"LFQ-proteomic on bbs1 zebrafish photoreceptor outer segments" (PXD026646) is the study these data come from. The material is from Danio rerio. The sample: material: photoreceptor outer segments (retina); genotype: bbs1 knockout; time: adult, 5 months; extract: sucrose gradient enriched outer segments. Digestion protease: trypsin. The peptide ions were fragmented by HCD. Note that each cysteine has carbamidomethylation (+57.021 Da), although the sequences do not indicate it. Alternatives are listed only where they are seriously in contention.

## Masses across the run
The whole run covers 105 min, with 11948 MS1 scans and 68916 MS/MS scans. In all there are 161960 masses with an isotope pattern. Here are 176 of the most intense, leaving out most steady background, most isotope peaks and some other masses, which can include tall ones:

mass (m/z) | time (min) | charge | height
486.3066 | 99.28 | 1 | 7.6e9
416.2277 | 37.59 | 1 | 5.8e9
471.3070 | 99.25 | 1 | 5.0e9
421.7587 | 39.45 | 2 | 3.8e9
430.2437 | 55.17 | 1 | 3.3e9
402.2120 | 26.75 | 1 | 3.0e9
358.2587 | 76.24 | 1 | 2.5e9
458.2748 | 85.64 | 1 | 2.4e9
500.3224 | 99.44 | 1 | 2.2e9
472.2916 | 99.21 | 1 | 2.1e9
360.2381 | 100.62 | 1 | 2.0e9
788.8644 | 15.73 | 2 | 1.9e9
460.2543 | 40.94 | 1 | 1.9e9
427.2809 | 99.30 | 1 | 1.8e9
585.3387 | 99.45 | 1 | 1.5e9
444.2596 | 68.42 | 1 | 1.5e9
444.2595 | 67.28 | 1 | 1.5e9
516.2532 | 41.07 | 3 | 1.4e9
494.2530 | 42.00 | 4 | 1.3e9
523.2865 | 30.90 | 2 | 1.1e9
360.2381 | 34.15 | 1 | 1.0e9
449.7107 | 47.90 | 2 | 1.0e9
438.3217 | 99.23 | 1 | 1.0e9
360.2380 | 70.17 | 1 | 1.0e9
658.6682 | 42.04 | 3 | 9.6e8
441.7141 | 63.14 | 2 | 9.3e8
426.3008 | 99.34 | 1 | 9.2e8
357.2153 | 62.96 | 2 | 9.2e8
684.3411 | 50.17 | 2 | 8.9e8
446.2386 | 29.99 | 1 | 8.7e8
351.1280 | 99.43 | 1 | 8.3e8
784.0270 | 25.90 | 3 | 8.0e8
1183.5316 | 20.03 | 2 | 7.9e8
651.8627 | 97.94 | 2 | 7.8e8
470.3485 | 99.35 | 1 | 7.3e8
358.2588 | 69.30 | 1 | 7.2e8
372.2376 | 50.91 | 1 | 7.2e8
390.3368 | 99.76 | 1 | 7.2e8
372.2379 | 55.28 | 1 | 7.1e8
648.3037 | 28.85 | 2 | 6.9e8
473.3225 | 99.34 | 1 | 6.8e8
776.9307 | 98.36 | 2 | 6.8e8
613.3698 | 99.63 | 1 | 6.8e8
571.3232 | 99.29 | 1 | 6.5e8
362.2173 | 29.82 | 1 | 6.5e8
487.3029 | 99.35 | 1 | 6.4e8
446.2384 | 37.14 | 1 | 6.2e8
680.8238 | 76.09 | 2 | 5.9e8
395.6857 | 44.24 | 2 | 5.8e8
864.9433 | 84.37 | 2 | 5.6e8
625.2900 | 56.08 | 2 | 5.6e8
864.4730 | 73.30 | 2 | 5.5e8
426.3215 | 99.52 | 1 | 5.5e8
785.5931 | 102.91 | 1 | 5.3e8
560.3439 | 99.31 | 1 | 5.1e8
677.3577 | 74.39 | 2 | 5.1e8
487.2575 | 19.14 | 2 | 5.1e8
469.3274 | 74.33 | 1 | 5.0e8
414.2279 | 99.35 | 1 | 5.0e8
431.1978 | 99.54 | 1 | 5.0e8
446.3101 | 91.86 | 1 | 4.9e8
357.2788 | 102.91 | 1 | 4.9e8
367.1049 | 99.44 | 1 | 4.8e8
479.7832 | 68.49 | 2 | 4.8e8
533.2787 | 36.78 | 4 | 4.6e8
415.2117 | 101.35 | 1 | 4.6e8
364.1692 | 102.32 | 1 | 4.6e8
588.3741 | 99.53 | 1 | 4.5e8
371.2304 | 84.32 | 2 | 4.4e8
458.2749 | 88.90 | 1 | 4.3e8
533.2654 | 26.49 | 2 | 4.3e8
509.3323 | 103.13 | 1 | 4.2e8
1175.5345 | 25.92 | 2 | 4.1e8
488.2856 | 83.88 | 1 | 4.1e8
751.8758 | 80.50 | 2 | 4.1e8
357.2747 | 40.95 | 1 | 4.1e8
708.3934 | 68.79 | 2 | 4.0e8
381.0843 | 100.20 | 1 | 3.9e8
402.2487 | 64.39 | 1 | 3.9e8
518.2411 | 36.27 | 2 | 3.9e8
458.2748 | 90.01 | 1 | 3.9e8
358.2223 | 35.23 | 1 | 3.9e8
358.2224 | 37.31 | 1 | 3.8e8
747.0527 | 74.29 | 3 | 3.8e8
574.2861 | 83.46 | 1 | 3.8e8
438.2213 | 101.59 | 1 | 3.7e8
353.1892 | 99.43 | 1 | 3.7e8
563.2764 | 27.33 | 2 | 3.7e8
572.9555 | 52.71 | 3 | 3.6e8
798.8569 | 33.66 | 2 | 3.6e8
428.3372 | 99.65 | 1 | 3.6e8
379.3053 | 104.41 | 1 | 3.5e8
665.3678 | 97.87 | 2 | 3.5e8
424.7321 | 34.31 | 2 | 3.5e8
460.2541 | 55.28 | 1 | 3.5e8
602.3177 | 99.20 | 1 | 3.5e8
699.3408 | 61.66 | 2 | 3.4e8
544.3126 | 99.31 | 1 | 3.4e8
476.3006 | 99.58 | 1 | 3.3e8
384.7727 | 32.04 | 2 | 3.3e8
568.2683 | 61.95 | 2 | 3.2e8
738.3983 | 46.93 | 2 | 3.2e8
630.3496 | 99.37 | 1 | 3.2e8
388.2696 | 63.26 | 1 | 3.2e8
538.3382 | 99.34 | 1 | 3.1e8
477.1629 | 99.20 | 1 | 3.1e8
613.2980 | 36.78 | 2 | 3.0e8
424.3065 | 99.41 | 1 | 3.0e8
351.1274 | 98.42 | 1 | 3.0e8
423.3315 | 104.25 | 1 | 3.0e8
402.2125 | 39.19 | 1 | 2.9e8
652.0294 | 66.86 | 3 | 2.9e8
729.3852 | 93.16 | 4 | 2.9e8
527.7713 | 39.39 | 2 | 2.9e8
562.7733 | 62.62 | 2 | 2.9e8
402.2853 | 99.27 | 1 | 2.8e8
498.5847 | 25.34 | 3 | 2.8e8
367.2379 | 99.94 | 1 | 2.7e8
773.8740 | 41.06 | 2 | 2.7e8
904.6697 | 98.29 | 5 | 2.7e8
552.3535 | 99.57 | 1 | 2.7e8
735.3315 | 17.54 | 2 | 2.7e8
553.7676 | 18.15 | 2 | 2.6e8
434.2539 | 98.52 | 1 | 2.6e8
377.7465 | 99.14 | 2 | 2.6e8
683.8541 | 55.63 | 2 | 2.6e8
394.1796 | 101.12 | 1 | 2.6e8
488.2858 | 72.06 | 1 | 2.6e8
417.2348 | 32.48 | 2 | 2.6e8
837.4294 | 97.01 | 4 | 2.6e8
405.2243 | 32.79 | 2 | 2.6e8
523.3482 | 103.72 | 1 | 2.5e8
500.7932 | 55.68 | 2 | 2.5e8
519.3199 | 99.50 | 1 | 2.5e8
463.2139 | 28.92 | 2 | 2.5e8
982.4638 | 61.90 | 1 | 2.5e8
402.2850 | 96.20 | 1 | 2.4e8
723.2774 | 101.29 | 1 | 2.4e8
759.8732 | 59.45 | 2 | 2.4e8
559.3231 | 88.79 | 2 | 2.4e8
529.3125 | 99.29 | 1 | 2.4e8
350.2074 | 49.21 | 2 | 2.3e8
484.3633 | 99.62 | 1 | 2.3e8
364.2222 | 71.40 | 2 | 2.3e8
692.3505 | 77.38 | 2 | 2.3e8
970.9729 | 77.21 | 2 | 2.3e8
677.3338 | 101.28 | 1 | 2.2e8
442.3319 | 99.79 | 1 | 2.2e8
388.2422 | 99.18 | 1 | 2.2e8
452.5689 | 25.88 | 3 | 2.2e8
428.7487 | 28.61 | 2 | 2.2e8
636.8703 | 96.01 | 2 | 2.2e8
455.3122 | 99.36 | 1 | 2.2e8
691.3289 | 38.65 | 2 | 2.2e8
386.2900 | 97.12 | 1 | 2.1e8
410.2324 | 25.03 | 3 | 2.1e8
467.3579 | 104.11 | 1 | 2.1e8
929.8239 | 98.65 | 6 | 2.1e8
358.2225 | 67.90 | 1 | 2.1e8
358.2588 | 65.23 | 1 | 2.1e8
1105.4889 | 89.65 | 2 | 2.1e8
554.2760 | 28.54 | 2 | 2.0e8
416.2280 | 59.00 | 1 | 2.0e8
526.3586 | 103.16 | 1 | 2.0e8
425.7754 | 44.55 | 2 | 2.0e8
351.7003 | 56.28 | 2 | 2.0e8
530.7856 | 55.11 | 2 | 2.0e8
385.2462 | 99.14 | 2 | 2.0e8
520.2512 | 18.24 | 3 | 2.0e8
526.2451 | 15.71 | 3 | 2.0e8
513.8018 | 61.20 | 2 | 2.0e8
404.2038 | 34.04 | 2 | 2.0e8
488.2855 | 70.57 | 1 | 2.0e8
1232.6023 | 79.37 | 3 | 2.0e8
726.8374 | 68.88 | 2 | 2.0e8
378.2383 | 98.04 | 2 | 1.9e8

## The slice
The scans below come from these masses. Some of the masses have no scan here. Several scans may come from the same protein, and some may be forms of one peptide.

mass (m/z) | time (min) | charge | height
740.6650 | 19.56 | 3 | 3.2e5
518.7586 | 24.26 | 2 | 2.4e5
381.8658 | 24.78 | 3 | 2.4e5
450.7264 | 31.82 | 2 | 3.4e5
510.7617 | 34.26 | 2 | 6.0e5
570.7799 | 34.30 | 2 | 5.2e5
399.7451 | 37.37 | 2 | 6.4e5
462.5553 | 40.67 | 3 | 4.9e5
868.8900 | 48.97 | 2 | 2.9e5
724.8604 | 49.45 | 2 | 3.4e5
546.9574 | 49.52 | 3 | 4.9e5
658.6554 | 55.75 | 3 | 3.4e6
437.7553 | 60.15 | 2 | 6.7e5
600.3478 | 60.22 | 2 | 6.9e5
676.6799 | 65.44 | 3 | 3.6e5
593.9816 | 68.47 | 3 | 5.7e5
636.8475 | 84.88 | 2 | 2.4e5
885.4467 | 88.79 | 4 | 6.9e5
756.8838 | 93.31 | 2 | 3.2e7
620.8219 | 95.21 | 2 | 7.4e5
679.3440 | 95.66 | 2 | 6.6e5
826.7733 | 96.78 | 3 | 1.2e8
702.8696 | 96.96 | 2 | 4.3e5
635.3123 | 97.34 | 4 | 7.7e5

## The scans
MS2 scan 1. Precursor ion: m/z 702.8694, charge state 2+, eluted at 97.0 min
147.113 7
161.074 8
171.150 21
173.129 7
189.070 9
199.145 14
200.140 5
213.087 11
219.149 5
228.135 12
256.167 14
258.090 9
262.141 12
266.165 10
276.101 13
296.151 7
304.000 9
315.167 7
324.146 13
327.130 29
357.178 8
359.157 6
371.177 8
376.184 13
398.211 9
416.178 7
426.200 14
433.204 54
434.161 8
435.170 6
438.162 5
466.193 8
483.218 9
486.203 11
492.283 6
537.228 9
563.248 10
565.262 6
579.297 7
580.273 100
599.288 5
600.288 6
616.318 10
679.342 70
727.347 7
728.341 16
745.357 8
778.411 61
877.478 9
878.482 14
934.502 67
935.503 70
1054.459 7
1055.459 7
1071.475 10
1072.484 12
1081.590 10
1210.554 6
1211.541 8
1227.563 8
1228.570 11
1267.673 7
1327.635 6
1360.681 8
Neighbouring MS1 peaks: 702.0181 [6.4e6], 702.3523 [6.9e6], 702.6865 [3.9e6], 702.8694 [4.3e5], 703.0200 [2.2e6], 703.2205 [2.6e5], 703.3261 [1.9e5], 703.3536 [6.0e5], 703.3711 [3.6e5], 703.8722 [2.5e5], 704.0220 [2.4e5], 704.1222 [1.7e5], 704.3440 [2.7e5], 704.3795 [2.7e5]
Interpreted peaks:
y1 +K	147.11
y4 +PFT	492.28
y9	1081.59
y10 +W	1267.67
b2 +HW	324.15
b5^2 +EFL	357.18
b9^2	579.30
a2	296.15
Top candidate: HWEFLISPFTK
How sure: 0.90

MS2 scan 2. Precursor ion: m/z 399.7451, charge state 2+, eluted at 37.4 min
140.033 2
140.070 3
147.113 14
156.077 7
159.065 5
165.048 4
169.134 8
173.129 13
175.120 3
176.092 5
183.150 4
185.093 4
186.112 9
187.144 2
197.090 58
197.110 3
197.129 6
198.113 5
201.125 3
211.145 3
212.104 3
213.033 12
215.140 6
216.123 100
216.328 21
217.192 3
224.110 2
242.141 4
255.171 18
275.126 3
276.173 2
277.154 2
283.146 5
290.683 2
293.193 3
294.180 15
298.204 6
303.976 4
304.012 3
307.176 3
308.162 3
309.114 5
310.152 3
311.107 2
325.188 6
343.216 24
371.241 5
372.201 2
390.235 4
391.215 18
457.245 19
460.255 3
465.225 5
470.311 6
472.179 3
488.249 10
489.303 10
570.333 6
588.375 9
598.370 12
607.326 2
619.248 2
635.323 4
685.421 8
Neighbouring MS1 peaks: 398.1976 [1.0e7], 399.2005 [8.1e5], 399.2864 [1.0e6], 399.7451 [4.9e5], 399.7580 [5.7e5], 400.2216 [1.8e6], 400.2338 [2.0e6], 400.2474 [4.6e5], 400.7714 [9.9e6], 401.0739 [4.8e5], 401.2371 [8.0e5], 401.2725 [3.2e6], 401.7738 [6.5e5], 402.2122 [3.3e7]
Interpreted peaks:
y1 +R	175.12
y3 +PV	371.24
y4 +V	470.31
y5 +Q	598.37
b2 +SL	201.13
a2	173.13
Top candidate: SLQVPVR
How sure: 0.45

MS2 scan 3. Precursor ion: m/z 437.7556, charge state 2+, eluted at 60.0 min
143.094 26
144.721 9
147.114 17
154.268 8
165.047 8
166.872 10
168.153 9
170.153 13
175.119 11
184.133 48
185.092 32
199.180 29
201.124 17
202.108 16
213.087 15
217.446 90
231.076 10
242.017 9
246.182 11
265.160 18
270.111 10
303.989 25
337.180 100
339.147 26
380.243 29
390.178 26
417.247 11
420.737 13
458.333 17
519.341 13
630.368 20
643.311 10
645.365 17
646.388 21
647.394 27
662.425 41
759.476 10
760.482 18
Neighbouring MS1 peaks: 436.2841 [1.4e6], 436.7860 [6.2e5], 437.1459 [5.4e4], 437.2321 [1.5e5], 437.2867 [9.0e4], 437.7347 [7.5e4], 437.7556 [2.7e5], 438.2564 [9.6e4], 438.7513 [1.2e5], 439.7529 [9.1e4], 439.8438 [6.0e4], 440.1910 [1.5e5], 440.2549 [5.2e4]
Interpreted peaks:
y1 +K	147.11
y2 +V	246.18
y4 +IV	458.33
y6 +GF	662.43
y7 +P	759.48
y7^2	380.24
b2 +DP	213.09
b3 +G	270.11
a2	185.09
GFIV internal	417.25
Top candidate: DPGFIVVK
How sure: 0.99

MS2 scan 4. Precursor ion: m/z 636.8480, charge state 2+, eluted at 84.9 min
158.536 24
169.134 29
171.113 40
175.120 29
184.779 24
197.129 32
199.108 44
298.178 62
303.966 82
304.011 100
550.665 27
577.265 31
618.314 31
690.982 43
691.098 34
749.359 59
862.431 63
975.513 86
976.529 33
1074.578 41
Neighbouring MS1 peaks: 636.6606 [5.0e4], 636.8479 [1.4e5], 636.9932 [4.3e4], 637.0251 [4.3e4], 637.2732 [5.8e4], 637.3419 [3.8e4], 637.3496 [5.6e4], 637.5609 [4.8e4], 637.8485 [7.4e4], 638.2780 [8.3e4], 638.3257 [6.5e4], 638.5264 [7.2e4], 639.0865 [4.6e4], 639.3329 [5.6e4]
Interpreted peaks:
y6	618.31
y7 +M	749.36
y8 +L	862.43
y9 +L	975.51
y10 +V	1074.58
b2 +TP	199.11
b3 +V	298.18
a2	171.11
PV-28 internal	169.13
PV internal	197.13
Top candidate: TPVLLMLGEGDK
How sure: 0.90

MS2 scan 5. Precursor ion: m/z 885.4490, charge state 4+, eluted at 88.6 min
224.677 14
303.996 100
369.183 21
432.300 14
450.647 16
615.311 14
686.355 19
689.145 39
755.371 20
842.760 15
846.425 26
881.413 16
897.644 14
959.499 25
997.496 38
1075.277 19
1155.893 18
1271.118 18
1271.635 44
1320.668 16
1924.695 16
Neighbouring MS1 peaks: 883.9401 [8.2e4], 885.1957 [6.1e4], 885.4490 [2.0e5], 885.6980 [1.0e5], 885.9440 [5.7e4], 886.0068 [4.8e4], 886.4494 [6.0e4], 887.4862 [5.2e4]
Interpreted peaks:
y7	846.43
y8 +L	959.50
y12^2	686.36
b8	755.37
b10 +LE	997.50
b8-18^2	369.18
Top candidate: HGTSITASLEPETFKPNLNEPSDLLEAEQIEK at M+1
How sure: 0.40
Alternative assignments: HGTSITASLEPETFKPNLN[+0.9840]EPSDLLEAEQIEK (confidence 0.10); HGTSITASLEPETFKPN[+0.9840]LNEPSDLLEAEQIEK (confidence 0.05)
Either deamidation, or the instrument picked a heavier isotope.

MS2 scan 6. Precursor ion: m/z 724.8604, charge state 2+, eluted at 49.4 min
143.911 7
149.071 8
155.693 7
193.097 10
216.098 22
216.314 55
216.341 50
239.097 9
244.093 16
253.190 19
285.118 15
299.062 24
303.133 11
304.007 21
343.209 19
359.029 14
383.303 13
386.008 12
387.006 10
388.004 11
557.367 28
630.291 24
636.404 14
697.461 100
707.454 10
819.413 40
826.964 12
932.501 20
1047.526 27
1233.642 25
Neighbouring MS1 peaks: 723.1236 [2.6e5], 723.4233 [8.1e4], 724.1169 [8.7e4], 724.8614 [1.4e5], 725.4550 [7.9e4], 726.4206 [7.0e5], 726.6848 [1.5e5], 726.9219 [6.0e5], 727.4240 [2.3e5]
Interpreted peaks:
y3 +PAR	343.21
y8	819.41
y9 +I	932.50
y10 +D	1047.53
y12 +SV	1233.64
b2 +SQ	216.10
b3 +S	303.13
b3-18	285.12
Top candidate: SQSVDIGSQGFPAR
How sure: 0.90

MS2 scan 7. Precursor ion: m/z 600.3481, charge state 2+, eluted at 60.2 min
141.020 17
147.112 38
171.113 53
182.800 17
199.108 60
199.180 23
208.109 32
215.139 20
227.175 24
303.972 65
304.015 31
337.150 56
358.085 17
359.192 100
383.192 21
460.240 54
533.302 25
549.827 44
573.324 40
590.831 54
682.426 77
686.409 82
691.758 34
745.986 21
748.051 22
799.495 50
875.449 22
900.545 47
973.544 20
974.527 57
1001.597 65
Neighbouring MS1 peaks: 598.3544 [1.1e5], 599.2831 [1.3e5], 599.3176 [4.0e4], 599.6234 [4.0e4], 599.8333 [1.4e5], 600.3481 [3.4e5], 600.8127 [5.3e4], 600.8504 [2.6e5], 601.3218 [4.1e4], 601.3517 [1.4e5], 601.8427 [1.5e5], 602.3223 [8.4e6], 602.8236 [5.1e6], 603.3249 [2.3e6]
Interpreted peaks:
y1 +K	147.11
y3 +PD	359.19
y4 +T	460.24
y5 +L	573.32
y6 +L	686.41
y7 +I	799.50
y8 +T	900.55
y9 +T	1001.60
y10^2 +P	549.83
b2 +TP	199.11
b4-18	383.19
a2	171.11
IL-28 internal	199.18
TI internal	215.14
IL internal	227.18
Top candidate: TPTTILLTPDK
How sure: 0.99

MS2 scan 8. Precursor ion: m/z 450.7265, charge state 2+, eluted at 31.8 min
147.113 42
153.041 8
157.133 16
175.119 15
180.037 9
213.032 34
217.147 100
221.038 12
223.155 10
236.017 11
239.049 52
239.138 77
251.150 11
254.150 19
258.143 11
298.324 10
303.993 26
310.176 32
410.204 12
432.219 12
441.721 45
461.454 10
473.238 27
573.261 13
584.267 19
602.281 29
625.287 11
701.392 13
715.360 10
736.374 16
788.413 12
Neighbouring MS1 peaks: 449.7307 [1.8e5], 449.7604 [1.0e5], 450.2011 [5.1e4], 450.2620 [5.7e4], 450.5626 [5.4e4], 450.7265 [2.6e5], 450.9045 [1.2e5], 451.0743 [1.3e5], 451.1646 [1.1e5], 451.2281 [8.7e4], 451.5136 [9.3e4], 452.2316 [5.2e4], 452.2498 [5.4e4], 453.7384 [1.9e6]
Interpreted peaks:
y1 +K	147.11
y2 +Y	310.18
y3 +Y	473.24
y4 +E	602.28
y5 +I	715.36
y4-18	584.27
b4-18	410.20
b5-18	573.26
precursor-18^2	441.72
Top candidate: QGIEYYK
How sure: 0.95

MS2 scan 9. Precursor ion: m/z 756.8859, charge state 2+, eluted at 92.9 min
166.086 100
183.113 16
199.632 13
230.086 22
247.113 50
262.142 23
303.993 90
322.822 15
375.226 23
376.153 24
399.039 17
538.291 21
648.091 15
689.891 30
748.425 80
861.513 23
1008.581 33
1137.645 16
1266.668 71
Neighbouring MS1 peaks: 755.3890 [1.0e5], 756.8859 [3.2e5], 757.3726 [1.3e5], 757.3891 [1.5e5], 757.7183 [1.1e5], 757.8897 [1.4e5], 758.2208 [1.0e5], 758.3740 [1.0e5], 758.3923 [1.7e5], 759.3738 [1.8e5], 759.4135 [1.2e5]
Interpreted peaks:
y2 +DK	262.14
y3 +L	375.23
y4 +Y	538.29
y6 +PL	748.43
y7 +L	861.51
y8 +F	1008.58
y10 +EE	1266.67
b2 +VM[+15.9949]	247.11
b3 +E	376.15
b2-64	183.11
Top candidate: VM[+15.9949]EEFLPLYLDK
How sure: 0.99

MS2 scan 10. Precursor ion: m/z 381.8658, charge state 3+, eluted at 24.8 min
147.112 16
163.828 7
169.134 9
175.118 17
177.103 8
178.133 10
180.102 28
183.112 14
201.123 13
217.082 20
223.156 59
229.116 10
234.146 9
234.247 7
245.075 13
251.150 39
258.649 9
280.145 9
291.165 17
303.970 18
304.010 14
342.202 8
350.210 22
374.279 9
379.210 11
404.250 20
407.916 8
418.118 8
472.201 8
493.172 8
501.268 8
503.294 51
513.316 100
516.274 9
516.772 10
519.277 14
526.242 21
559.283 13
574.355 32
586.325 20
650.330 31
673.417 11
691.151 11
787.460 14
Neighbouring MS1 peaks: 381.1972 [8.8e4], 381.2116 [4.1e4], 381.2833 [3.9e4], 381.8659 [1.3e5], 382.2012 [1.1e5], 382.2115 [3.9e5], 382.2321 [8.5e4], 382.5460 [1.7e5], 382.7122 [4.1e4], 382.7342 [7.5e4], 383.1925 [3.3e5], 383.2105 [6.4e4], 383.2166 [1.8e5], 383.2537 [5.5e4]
Interpreted peaks:
y1 +K	147.11
y2 +S	234.15
y3 +G	291.17
y4 +L	404.25
y5 +D	519.28
b2 +LH	251.15
b3 +Q	379.21
b4 +M[+15.9949]	526.24
y5-18	501.27
a2	223.16
Top candidate: LHQM[+15.9949]VDLGSK
How sure: 0.99

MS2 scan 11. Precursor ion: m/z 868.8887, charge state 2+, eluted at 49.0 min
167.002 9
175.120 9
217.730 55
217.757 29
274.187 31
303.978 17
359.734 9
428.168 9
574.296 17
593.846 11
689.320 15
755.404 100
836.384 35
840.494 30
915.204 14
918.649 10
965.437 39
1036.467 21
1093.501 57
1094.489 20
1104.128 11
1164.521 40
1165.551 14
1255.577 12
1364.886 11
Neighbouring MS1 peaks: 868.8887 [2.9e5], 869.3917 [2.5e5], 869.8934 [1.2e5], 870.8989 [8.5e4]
Interpreted peaks:
y1 +R	175.12
y2 +V	274.19
y5 +NAD	574.30
y6 +D	689.32
y7 +F	836.38
y8 +E	965.44
y9 +A	1036.47
y10 +G	1093.50
y11 +A	1164.52
Top candidate: ELSDQAGAEFDNADVR
How sure: 0.99

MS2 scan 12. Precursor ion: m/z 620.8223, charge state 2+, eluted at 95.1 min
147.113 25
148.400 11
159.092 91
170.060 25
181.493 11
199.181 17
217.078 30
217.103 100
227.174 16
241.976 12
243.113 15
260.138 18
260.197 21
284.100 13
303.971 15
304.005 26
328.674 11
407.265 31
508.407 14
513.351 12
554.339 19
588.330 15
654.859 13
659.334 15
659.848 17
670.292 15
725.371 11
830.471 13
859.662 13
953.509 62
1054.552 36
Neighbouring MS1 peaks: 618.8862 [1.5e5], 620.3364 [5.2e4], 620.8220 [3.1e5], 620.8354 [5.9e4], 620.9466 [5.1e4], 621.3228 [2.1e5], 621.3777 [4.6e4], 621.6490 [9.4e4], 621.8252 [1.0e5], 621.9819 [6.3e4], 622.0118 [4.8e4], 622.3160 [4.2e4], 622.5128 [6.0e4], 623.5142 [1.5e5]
Interpreted peaks:
y1 +K	147.11
y2 +I	260.20
y3 +F	407.27
y4 +F	554.34
y8	953.51
y9 +T	1054.55
a2	260.14
immonium W	159.09
Top candidate: WTGDNLFFIK
How sure: 0.99

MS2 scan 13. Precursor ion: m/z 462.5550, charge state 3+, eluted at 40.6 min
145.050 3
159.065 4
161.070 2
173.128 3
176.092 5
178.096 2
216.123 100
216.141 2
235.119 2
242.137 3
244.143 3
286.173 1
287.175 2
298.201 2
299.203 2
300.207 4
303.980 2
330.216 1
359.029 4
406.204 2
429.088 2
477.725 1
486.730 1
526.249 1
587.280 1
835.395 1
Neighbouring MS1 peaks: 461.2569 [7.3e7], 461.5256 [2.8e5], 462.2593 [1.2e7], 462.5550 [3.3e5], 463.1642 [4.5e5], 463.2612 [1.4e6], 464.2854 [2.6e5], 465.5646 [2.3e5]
Interpreted peaks:
y5	587.28
y7 +TF	835.40
y8^2 +H	486.73
y8-18^2	477.73
y9-18^2	526.25
a2	173.13
Top candidate: SLDPHTFPEADR at M+1
How sure: 0.70

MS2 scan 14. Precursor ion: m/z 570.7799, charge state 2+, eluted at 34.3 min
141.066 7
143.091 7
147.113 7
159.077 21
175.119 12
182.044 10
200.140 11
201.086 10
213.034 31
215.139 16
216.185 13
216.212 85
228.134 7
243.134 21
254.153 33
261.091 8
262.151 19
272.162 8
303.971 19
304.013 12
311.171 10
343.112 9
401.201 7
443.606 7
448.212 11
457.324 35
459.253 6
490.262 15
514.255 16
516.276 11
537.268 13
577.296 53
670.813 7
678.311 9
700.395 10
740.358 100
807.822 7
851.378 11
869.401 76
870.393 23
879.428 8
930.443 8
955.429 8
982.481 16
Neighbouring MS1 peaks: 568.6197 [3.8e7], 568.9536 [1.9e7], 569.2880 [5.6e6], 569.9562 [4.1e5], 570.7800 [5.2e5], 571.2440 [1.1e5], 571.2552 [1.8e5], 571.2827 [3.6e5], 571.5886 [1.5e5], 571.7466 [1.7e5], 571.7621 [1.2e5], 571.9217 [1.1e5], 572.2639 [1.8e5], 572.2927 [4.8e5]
Interpreted peaks:
y1 +R	175.12
y2 +S	262.15
y4 +VE	490.26
y5 +S	577.30
y6 +Y	740.36
y7 +E	869.40
y8 +I	982.48
b2 +GT	159.08
b3 +I	272.16
b4 +E	401.20
b2-18	141.07
b3-18	254.15
TI internal	215.14
IE internal	243.13
Top candidate: GTIEYSVESR
How sure: 0.99

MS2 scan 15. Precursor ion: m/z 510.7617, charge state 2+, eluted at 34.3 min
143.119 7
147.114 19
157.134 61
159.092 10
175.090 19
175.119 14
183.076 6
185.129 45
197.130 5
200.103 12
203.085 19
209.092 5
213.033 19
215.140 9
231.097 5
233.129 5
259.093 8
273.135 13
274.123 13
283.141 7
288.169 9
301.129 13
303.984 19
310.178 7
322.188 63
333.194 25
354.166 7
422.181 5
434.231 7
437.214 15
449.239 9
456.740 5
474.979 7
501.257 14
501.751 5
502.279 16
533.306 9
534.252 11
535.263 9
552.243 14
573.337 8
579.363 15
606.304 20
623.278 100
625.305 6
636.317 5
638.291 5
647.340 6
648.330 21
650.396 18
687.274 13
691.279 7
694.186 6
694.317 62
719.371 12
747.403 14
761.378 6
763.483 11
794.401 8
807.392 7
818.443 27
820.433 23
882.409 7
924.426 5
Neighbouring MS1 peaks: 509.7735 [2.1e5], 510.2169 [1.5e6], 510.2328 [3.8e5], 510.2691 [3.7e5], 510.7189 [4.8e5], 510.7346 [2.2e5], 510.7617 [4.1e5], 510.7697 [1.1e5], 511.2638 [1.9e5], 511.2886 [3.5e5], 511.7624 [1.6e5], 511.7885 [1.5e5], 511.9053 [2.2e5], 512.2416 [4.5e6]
Interpreted peaks:
y1 +R	175.12
y4 +ATS	434.23
y5 +V	533.31
y6 +D	648.33
y7 +V	747.40
y8 +A	818.44
b2 +AM	203.09
b3 +A	274.12
a2	175.09
precursor-18^2	501.75
Top candidate: AMAVDVATSR
How sure: 0.99

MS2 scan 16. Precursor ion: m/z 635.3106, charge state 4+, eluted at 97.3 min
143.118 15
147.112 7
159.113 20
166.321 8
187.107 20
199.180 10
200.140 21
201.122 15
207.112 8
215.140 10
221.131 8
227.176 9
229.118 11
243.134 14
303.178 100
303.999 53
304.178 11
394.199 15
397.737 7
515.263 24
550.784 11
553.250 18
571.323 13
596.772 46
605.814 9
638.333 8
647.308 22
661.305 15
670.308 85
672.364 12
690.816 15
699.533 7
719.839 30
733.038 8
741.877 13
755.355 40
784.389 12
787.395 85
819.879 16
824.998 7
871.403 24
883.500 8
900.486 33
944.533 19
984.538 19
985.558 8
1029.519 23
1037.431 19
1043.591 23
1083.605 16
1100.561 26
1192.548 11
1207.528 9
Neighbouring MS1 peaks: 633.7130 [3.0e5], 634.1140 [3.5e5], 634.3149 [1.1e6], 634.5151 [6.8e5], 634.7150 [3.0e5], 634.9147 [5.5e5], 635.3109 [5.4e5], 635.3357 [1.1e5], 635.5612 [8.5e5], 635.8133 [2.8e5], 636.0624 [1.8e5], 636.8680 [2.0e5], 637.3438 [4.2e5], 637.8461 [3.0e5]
Interpreted peaks:
y2 +QR	303.18
y5 +QTD	647.31
y7 +SH	871.40
y9^2 +SF	553.25
y10 +S	1192.55
y10^2	596.77
y11^2 +F	670.31
y12^2 +V	719.84
y13^2 +A	755.36
y14^2 +E	819.88
b5	571.32
b6 +T	672.36
b7 +D	787.40
b7^2	394.20
b8 +L	900.49
b9 +E	1029.52
b9^2	515.26
b10 +A	1100.56
b10^2	550.78
y11-18^2	661.31
SV-28 internal	159.11
SV internal	187.11
VT internal	201.12
LE-28 internal	215.14
DL internal	229.12
LE internal	243.13
Top candidate: IRDSVTDLEAVFSSFSHQTDQR
How sure: 0.99

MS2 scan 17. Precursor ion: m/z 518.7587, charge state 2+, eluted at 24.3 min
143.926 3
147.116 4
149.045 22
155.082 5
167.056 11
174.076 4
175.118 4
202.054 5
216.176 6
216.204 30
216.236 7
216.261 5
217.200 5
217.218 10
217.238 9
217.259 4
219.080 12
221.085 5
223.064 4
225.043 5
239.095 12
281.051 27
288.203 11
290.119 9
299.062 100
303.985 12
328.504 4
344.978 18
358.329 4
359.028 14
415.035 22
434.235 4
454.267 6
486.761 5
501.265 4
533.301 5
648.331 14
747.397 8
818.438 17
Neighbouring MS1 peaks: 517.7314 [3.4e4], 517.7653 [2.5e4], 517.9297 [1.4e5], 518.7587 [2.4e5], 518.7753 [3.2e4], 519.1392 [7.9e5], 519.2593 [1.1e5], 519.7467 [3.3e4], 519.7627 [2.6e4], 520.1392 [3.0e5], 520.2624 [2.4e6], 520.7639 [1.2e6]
Compared with scan 15, the neutral mass is about 15.99 Da heavier. Shared peaks include that scan's y1, y4, y5, y6, y7 and y8. Shifted by that mass: scan 15's b2 to 219.08, b3 to 290.12.
Interpreted peaks:
y1 +R	175.12
y4 +ATS	434.24
y5 +V	533.30
y6 +D	648.33
y7 +V	747.40
y8 +A	818.44
b2 +AM[+15.9949]	219.08
b3 +A	290.12
b2-64	155.08
precursor-64^2	486.76
Top candidate: AM[+15.9949]AVDVATSR
How sure: 0.99

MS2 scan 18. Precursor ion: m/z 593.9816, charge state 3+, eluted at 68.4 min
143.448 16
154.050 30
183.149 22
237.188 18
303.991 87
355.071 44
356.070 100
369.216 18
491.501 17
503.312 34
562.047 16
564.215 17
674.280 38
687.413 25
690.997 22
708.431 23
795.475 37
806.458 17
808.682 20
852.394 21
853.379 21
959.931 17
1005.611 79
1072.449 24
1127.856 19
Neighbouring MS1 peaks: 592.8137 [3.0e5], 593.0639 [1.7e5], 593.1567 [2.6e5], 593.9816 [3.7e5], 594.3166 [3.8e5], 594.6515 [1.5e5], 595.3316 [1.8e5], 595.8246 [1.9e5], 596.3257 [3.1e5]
Interpreted peaks:
y6	708.43
y7 +S	795.48
y9 +PL	1005.61
y9^2	503.31
y13^2	687.41
b7	674.28
PGIT internal	369.22
Top candidate: SM[+15.9949]GDPGITPLSPTHILK
How sure: 0.90

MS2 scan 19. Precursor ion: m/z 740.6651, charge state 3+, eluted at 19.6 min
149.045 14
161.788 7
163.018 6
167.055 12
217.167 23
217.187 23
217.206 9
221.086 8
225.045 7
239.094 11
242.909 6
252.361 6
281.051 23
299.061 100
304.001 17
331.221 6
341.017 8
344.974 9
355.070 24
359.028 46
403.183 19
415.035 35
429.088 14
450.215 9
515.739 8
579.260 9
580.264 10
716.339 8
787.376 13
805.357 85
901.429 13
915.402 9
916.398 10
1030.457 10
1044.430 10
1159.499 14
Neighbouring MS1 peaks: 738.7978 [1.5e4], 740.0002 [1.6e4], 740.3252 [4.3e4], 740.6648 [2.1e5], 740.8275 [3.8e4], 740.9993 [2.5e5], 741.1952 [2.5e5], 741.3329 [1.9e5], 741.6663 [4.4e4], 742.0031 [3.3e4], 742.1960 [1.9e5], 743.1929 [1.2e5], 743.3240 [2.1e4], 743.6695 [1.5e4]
Interpreted peaks:
y4	450.22
y5 +E	579.26
y7 +PE	805.36
y7^2	403.18
b6	716.34
b7 +A	787.38
b8 +N	901.43
b9 +E	1030.46
b9^2	515.74
b10 +E	1159.50
b10^2	580.26
y8-18	915.40
y8-17	916.40
y9-17	1044.43
Top candidate: KIEESEANEEQQPEESSEK
How sure: 0.90

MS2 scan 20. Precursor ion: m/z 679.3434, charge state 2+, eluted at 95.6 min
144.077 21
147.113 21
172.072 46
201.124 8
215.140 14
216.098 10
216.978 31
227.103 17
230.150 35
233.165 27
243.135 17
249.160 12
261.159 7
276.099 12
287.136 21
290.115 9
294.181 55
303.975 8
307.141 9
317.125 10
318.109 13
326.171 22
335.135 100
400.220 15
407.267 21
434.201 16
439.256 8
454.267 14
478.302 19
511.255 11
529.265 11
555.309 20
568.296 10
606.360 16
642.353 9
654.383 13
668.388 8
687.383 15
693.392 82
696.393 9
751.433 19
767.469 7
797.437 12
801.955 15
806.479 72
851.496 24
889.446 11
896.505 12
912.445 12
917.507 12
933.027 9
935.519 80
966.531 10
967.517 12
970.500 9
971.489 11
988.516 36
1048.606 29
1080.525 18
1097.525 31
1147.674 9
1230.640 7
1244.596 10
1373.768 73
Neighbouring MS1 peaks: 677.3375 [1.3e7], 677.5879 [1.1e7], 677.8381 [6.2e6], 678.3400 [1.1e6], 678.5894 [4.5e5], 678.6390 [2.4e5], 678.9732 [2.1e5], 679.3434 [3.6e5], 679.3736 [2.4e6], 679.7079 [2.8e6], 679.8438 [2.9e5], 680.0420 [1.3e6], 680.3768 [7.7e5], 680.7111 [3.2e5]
Interpreted peaks:
y1 +K	147.11
y2 +F	294.18
y7	912.45
y9 +GQ	1097.53
y10 +F	1244.60
b2 +IF	261.16
a2	233.17
Top candidate: IFGQDFIDQFK
How sure: 0.90
Probable second peptide in the scan: NGYVTKPEVIELSQAIFK [z=3] - b2 172.07, b3 335.14, y3 407.27, b4 434.20, y4 478.30, y5 606.36, y6 693.39, y7 806.48, b8 889.45, y8 935.52, b9 988.52, y9 1048.61, y10 1147.67, b11 1230.64, y12 1373.77

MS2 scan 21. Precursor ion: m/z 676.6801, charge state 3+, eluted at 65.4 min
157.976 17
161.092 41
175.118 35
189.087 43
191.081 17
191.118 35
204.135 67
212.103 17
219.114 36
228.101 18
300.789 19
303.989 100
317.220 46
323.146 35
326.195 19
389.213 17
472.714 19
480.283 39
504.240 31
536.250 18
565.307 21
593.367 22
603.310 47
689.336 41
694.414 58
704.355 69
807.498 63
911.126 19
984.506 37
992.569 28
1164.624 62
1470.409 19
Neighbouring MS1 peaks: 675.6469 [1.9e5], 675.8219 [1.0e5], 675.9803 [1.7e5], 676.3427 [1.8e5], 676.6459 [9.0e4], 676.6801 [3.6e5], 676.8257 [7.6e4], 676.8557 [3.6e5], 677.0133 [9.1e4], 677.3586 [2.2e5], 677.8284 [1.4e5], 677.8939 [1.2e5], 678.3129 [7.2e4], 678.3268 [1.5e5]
Interpreted peaks:
y1 +R	175.12
y3 +VD	389.21
y4 +D	504.24
y5 +V	603.31
y6 +T	704.36
b2 +AF	219.11
b9	984.51
a2	191.12
Top candidate: AFITVHVTDPNQTVDVDR at M+1
How sure: 0.90

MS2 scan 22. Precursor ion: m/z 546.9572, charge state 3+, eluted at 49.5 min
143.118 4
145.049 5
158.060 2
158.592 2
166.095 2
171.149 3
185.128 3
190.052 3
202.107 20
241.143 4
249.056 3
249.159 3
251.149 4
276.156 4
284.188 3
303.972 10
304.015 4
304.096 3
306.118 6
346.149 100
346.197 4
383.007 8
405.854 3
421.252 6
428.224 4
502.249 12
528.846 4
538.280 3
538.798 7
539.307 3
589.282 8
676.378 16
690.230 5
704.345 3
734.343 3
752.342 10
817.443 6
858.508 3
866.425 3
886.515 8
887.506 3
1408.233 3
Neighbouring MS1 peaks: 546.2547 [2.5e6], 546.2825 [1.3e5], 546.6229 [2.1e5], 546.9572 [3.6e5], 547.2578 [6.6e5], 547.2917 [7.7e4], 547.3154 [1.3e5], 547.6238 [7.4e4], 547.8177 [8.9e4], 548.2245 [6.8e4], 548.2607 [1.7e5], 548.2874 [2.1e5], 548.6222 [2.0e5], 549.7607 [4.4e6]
Interpreted peaks:
y2 +EK	276.16
y4 +PE	502.25
y5 +S	589.28
y6 +Y	752.34
b4	421.25
b7 +PTG	676.38
b9 +PL	886.52
y6-18	734.34
a2	143.12
Top candidate: AVLHPTGPLYSPEEK at M+1
How sure: 0.90

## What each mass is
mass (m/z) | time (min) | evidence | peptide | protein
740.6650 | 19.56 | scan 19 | KIEESEANEEQQPEESSEK | a variant or close relative of oxr1a
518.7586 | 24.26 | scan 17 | AM[+15.9949]AVDVATSR | hspa12a
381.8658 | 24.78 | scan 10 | LHQM[+15.9949]VDLGSK | hspa12a
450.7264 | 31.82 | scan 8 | QGIEYYK | apeh
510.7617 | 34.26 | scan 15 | AMAVDVATSR | hspa12a
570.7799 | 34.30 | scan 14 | GTIEYSVESR | oxr1a
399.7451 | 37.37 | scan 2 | SLQVPVR (only a guess) | apeh, if the peptide is right
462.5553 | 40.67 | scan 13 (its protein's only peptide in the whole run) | SLDPHTFPEADR at M+1 (uncertain) | fam185a, if the peptide is right (rests on one peptide)
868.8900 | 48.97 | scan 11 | ELSDQAGAEFDNADVR | hspa12a
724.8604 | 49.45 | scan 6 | SQSVDIGSQGFPAR | oxr1a
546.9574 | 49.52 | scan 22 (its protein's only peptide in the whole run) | AVLHPTGPLYSPEEK at M+1 | rhot1a (rests on one peptide)
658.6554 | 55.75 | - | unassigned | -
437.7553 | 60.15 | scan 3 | DPGFIVVK | oxr1a
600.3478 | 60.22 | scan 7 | TPTTILLTPDK | hspa12a
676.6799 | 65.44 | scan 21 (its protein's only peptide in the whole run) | AFITVHVTDPNQTVDVDR at M+1 | fam185a (rests on one peptide)
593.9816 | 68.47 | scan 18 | SM[+15.9949]GDPGITPLSPTHILK | hspa12a
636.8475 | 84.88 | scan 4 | TPVLLMLGEGDK | apeh
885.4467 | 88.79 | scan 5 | HGTSITASLEPETFKPNLNEPSDLLEAEQIEK at M+1 (only a guess) | oxr1a, if the peptide is right
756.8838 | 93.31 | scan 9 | VM[+15.9949]EEFLPLYLDK | aldh3a2b
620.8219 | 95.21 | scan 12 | WTGDNLFFIK | oxr1a
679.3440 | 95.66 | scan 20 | IFGQDFIDQFK | hspa12a
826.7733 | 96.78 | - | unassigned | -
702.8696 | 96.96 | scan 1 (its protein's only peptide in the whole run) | HWEFLISPFTK | fam185a (rests on one peptide)
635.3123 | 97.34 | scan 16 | IRDSVTDLEAVFSSFSHQTDQR | oxr1a

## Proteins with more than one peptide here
- Scans 1 and 21: 2 peptides of Family with sequence similarity 185 member A (fam185a, E7FCG2). These scans cover residues 48-58 and 83-100 of its 377 residues. Scan 13 may belong here too.
- Scans 3, 6, 12, 14, 16 and 19: 6 peptides of Oxidation resistance protein 1 (oxr1a, A0A8M9PD70) or of its close relatives. Scan 5 may belong here too.
- Scans 4 and 8: 2 peptides of Acylamino-acid-releasing enzyme (apeh, A0AB13AHB3). These scans cover residues 679-690 and 696-702 of its 746 residues. Scan 2 may belong here too.
- Scans 7, 10, 11, 15, 17, 18 and 20: 6 peptides of Heat shock 70 kDa protein 12A isoform X1 (hspa12a, A0AC58HNR1). These scans cover residues 25-41, 97-107, 181-196, 249-258, 360-370 and 651-660 of its 671 residues.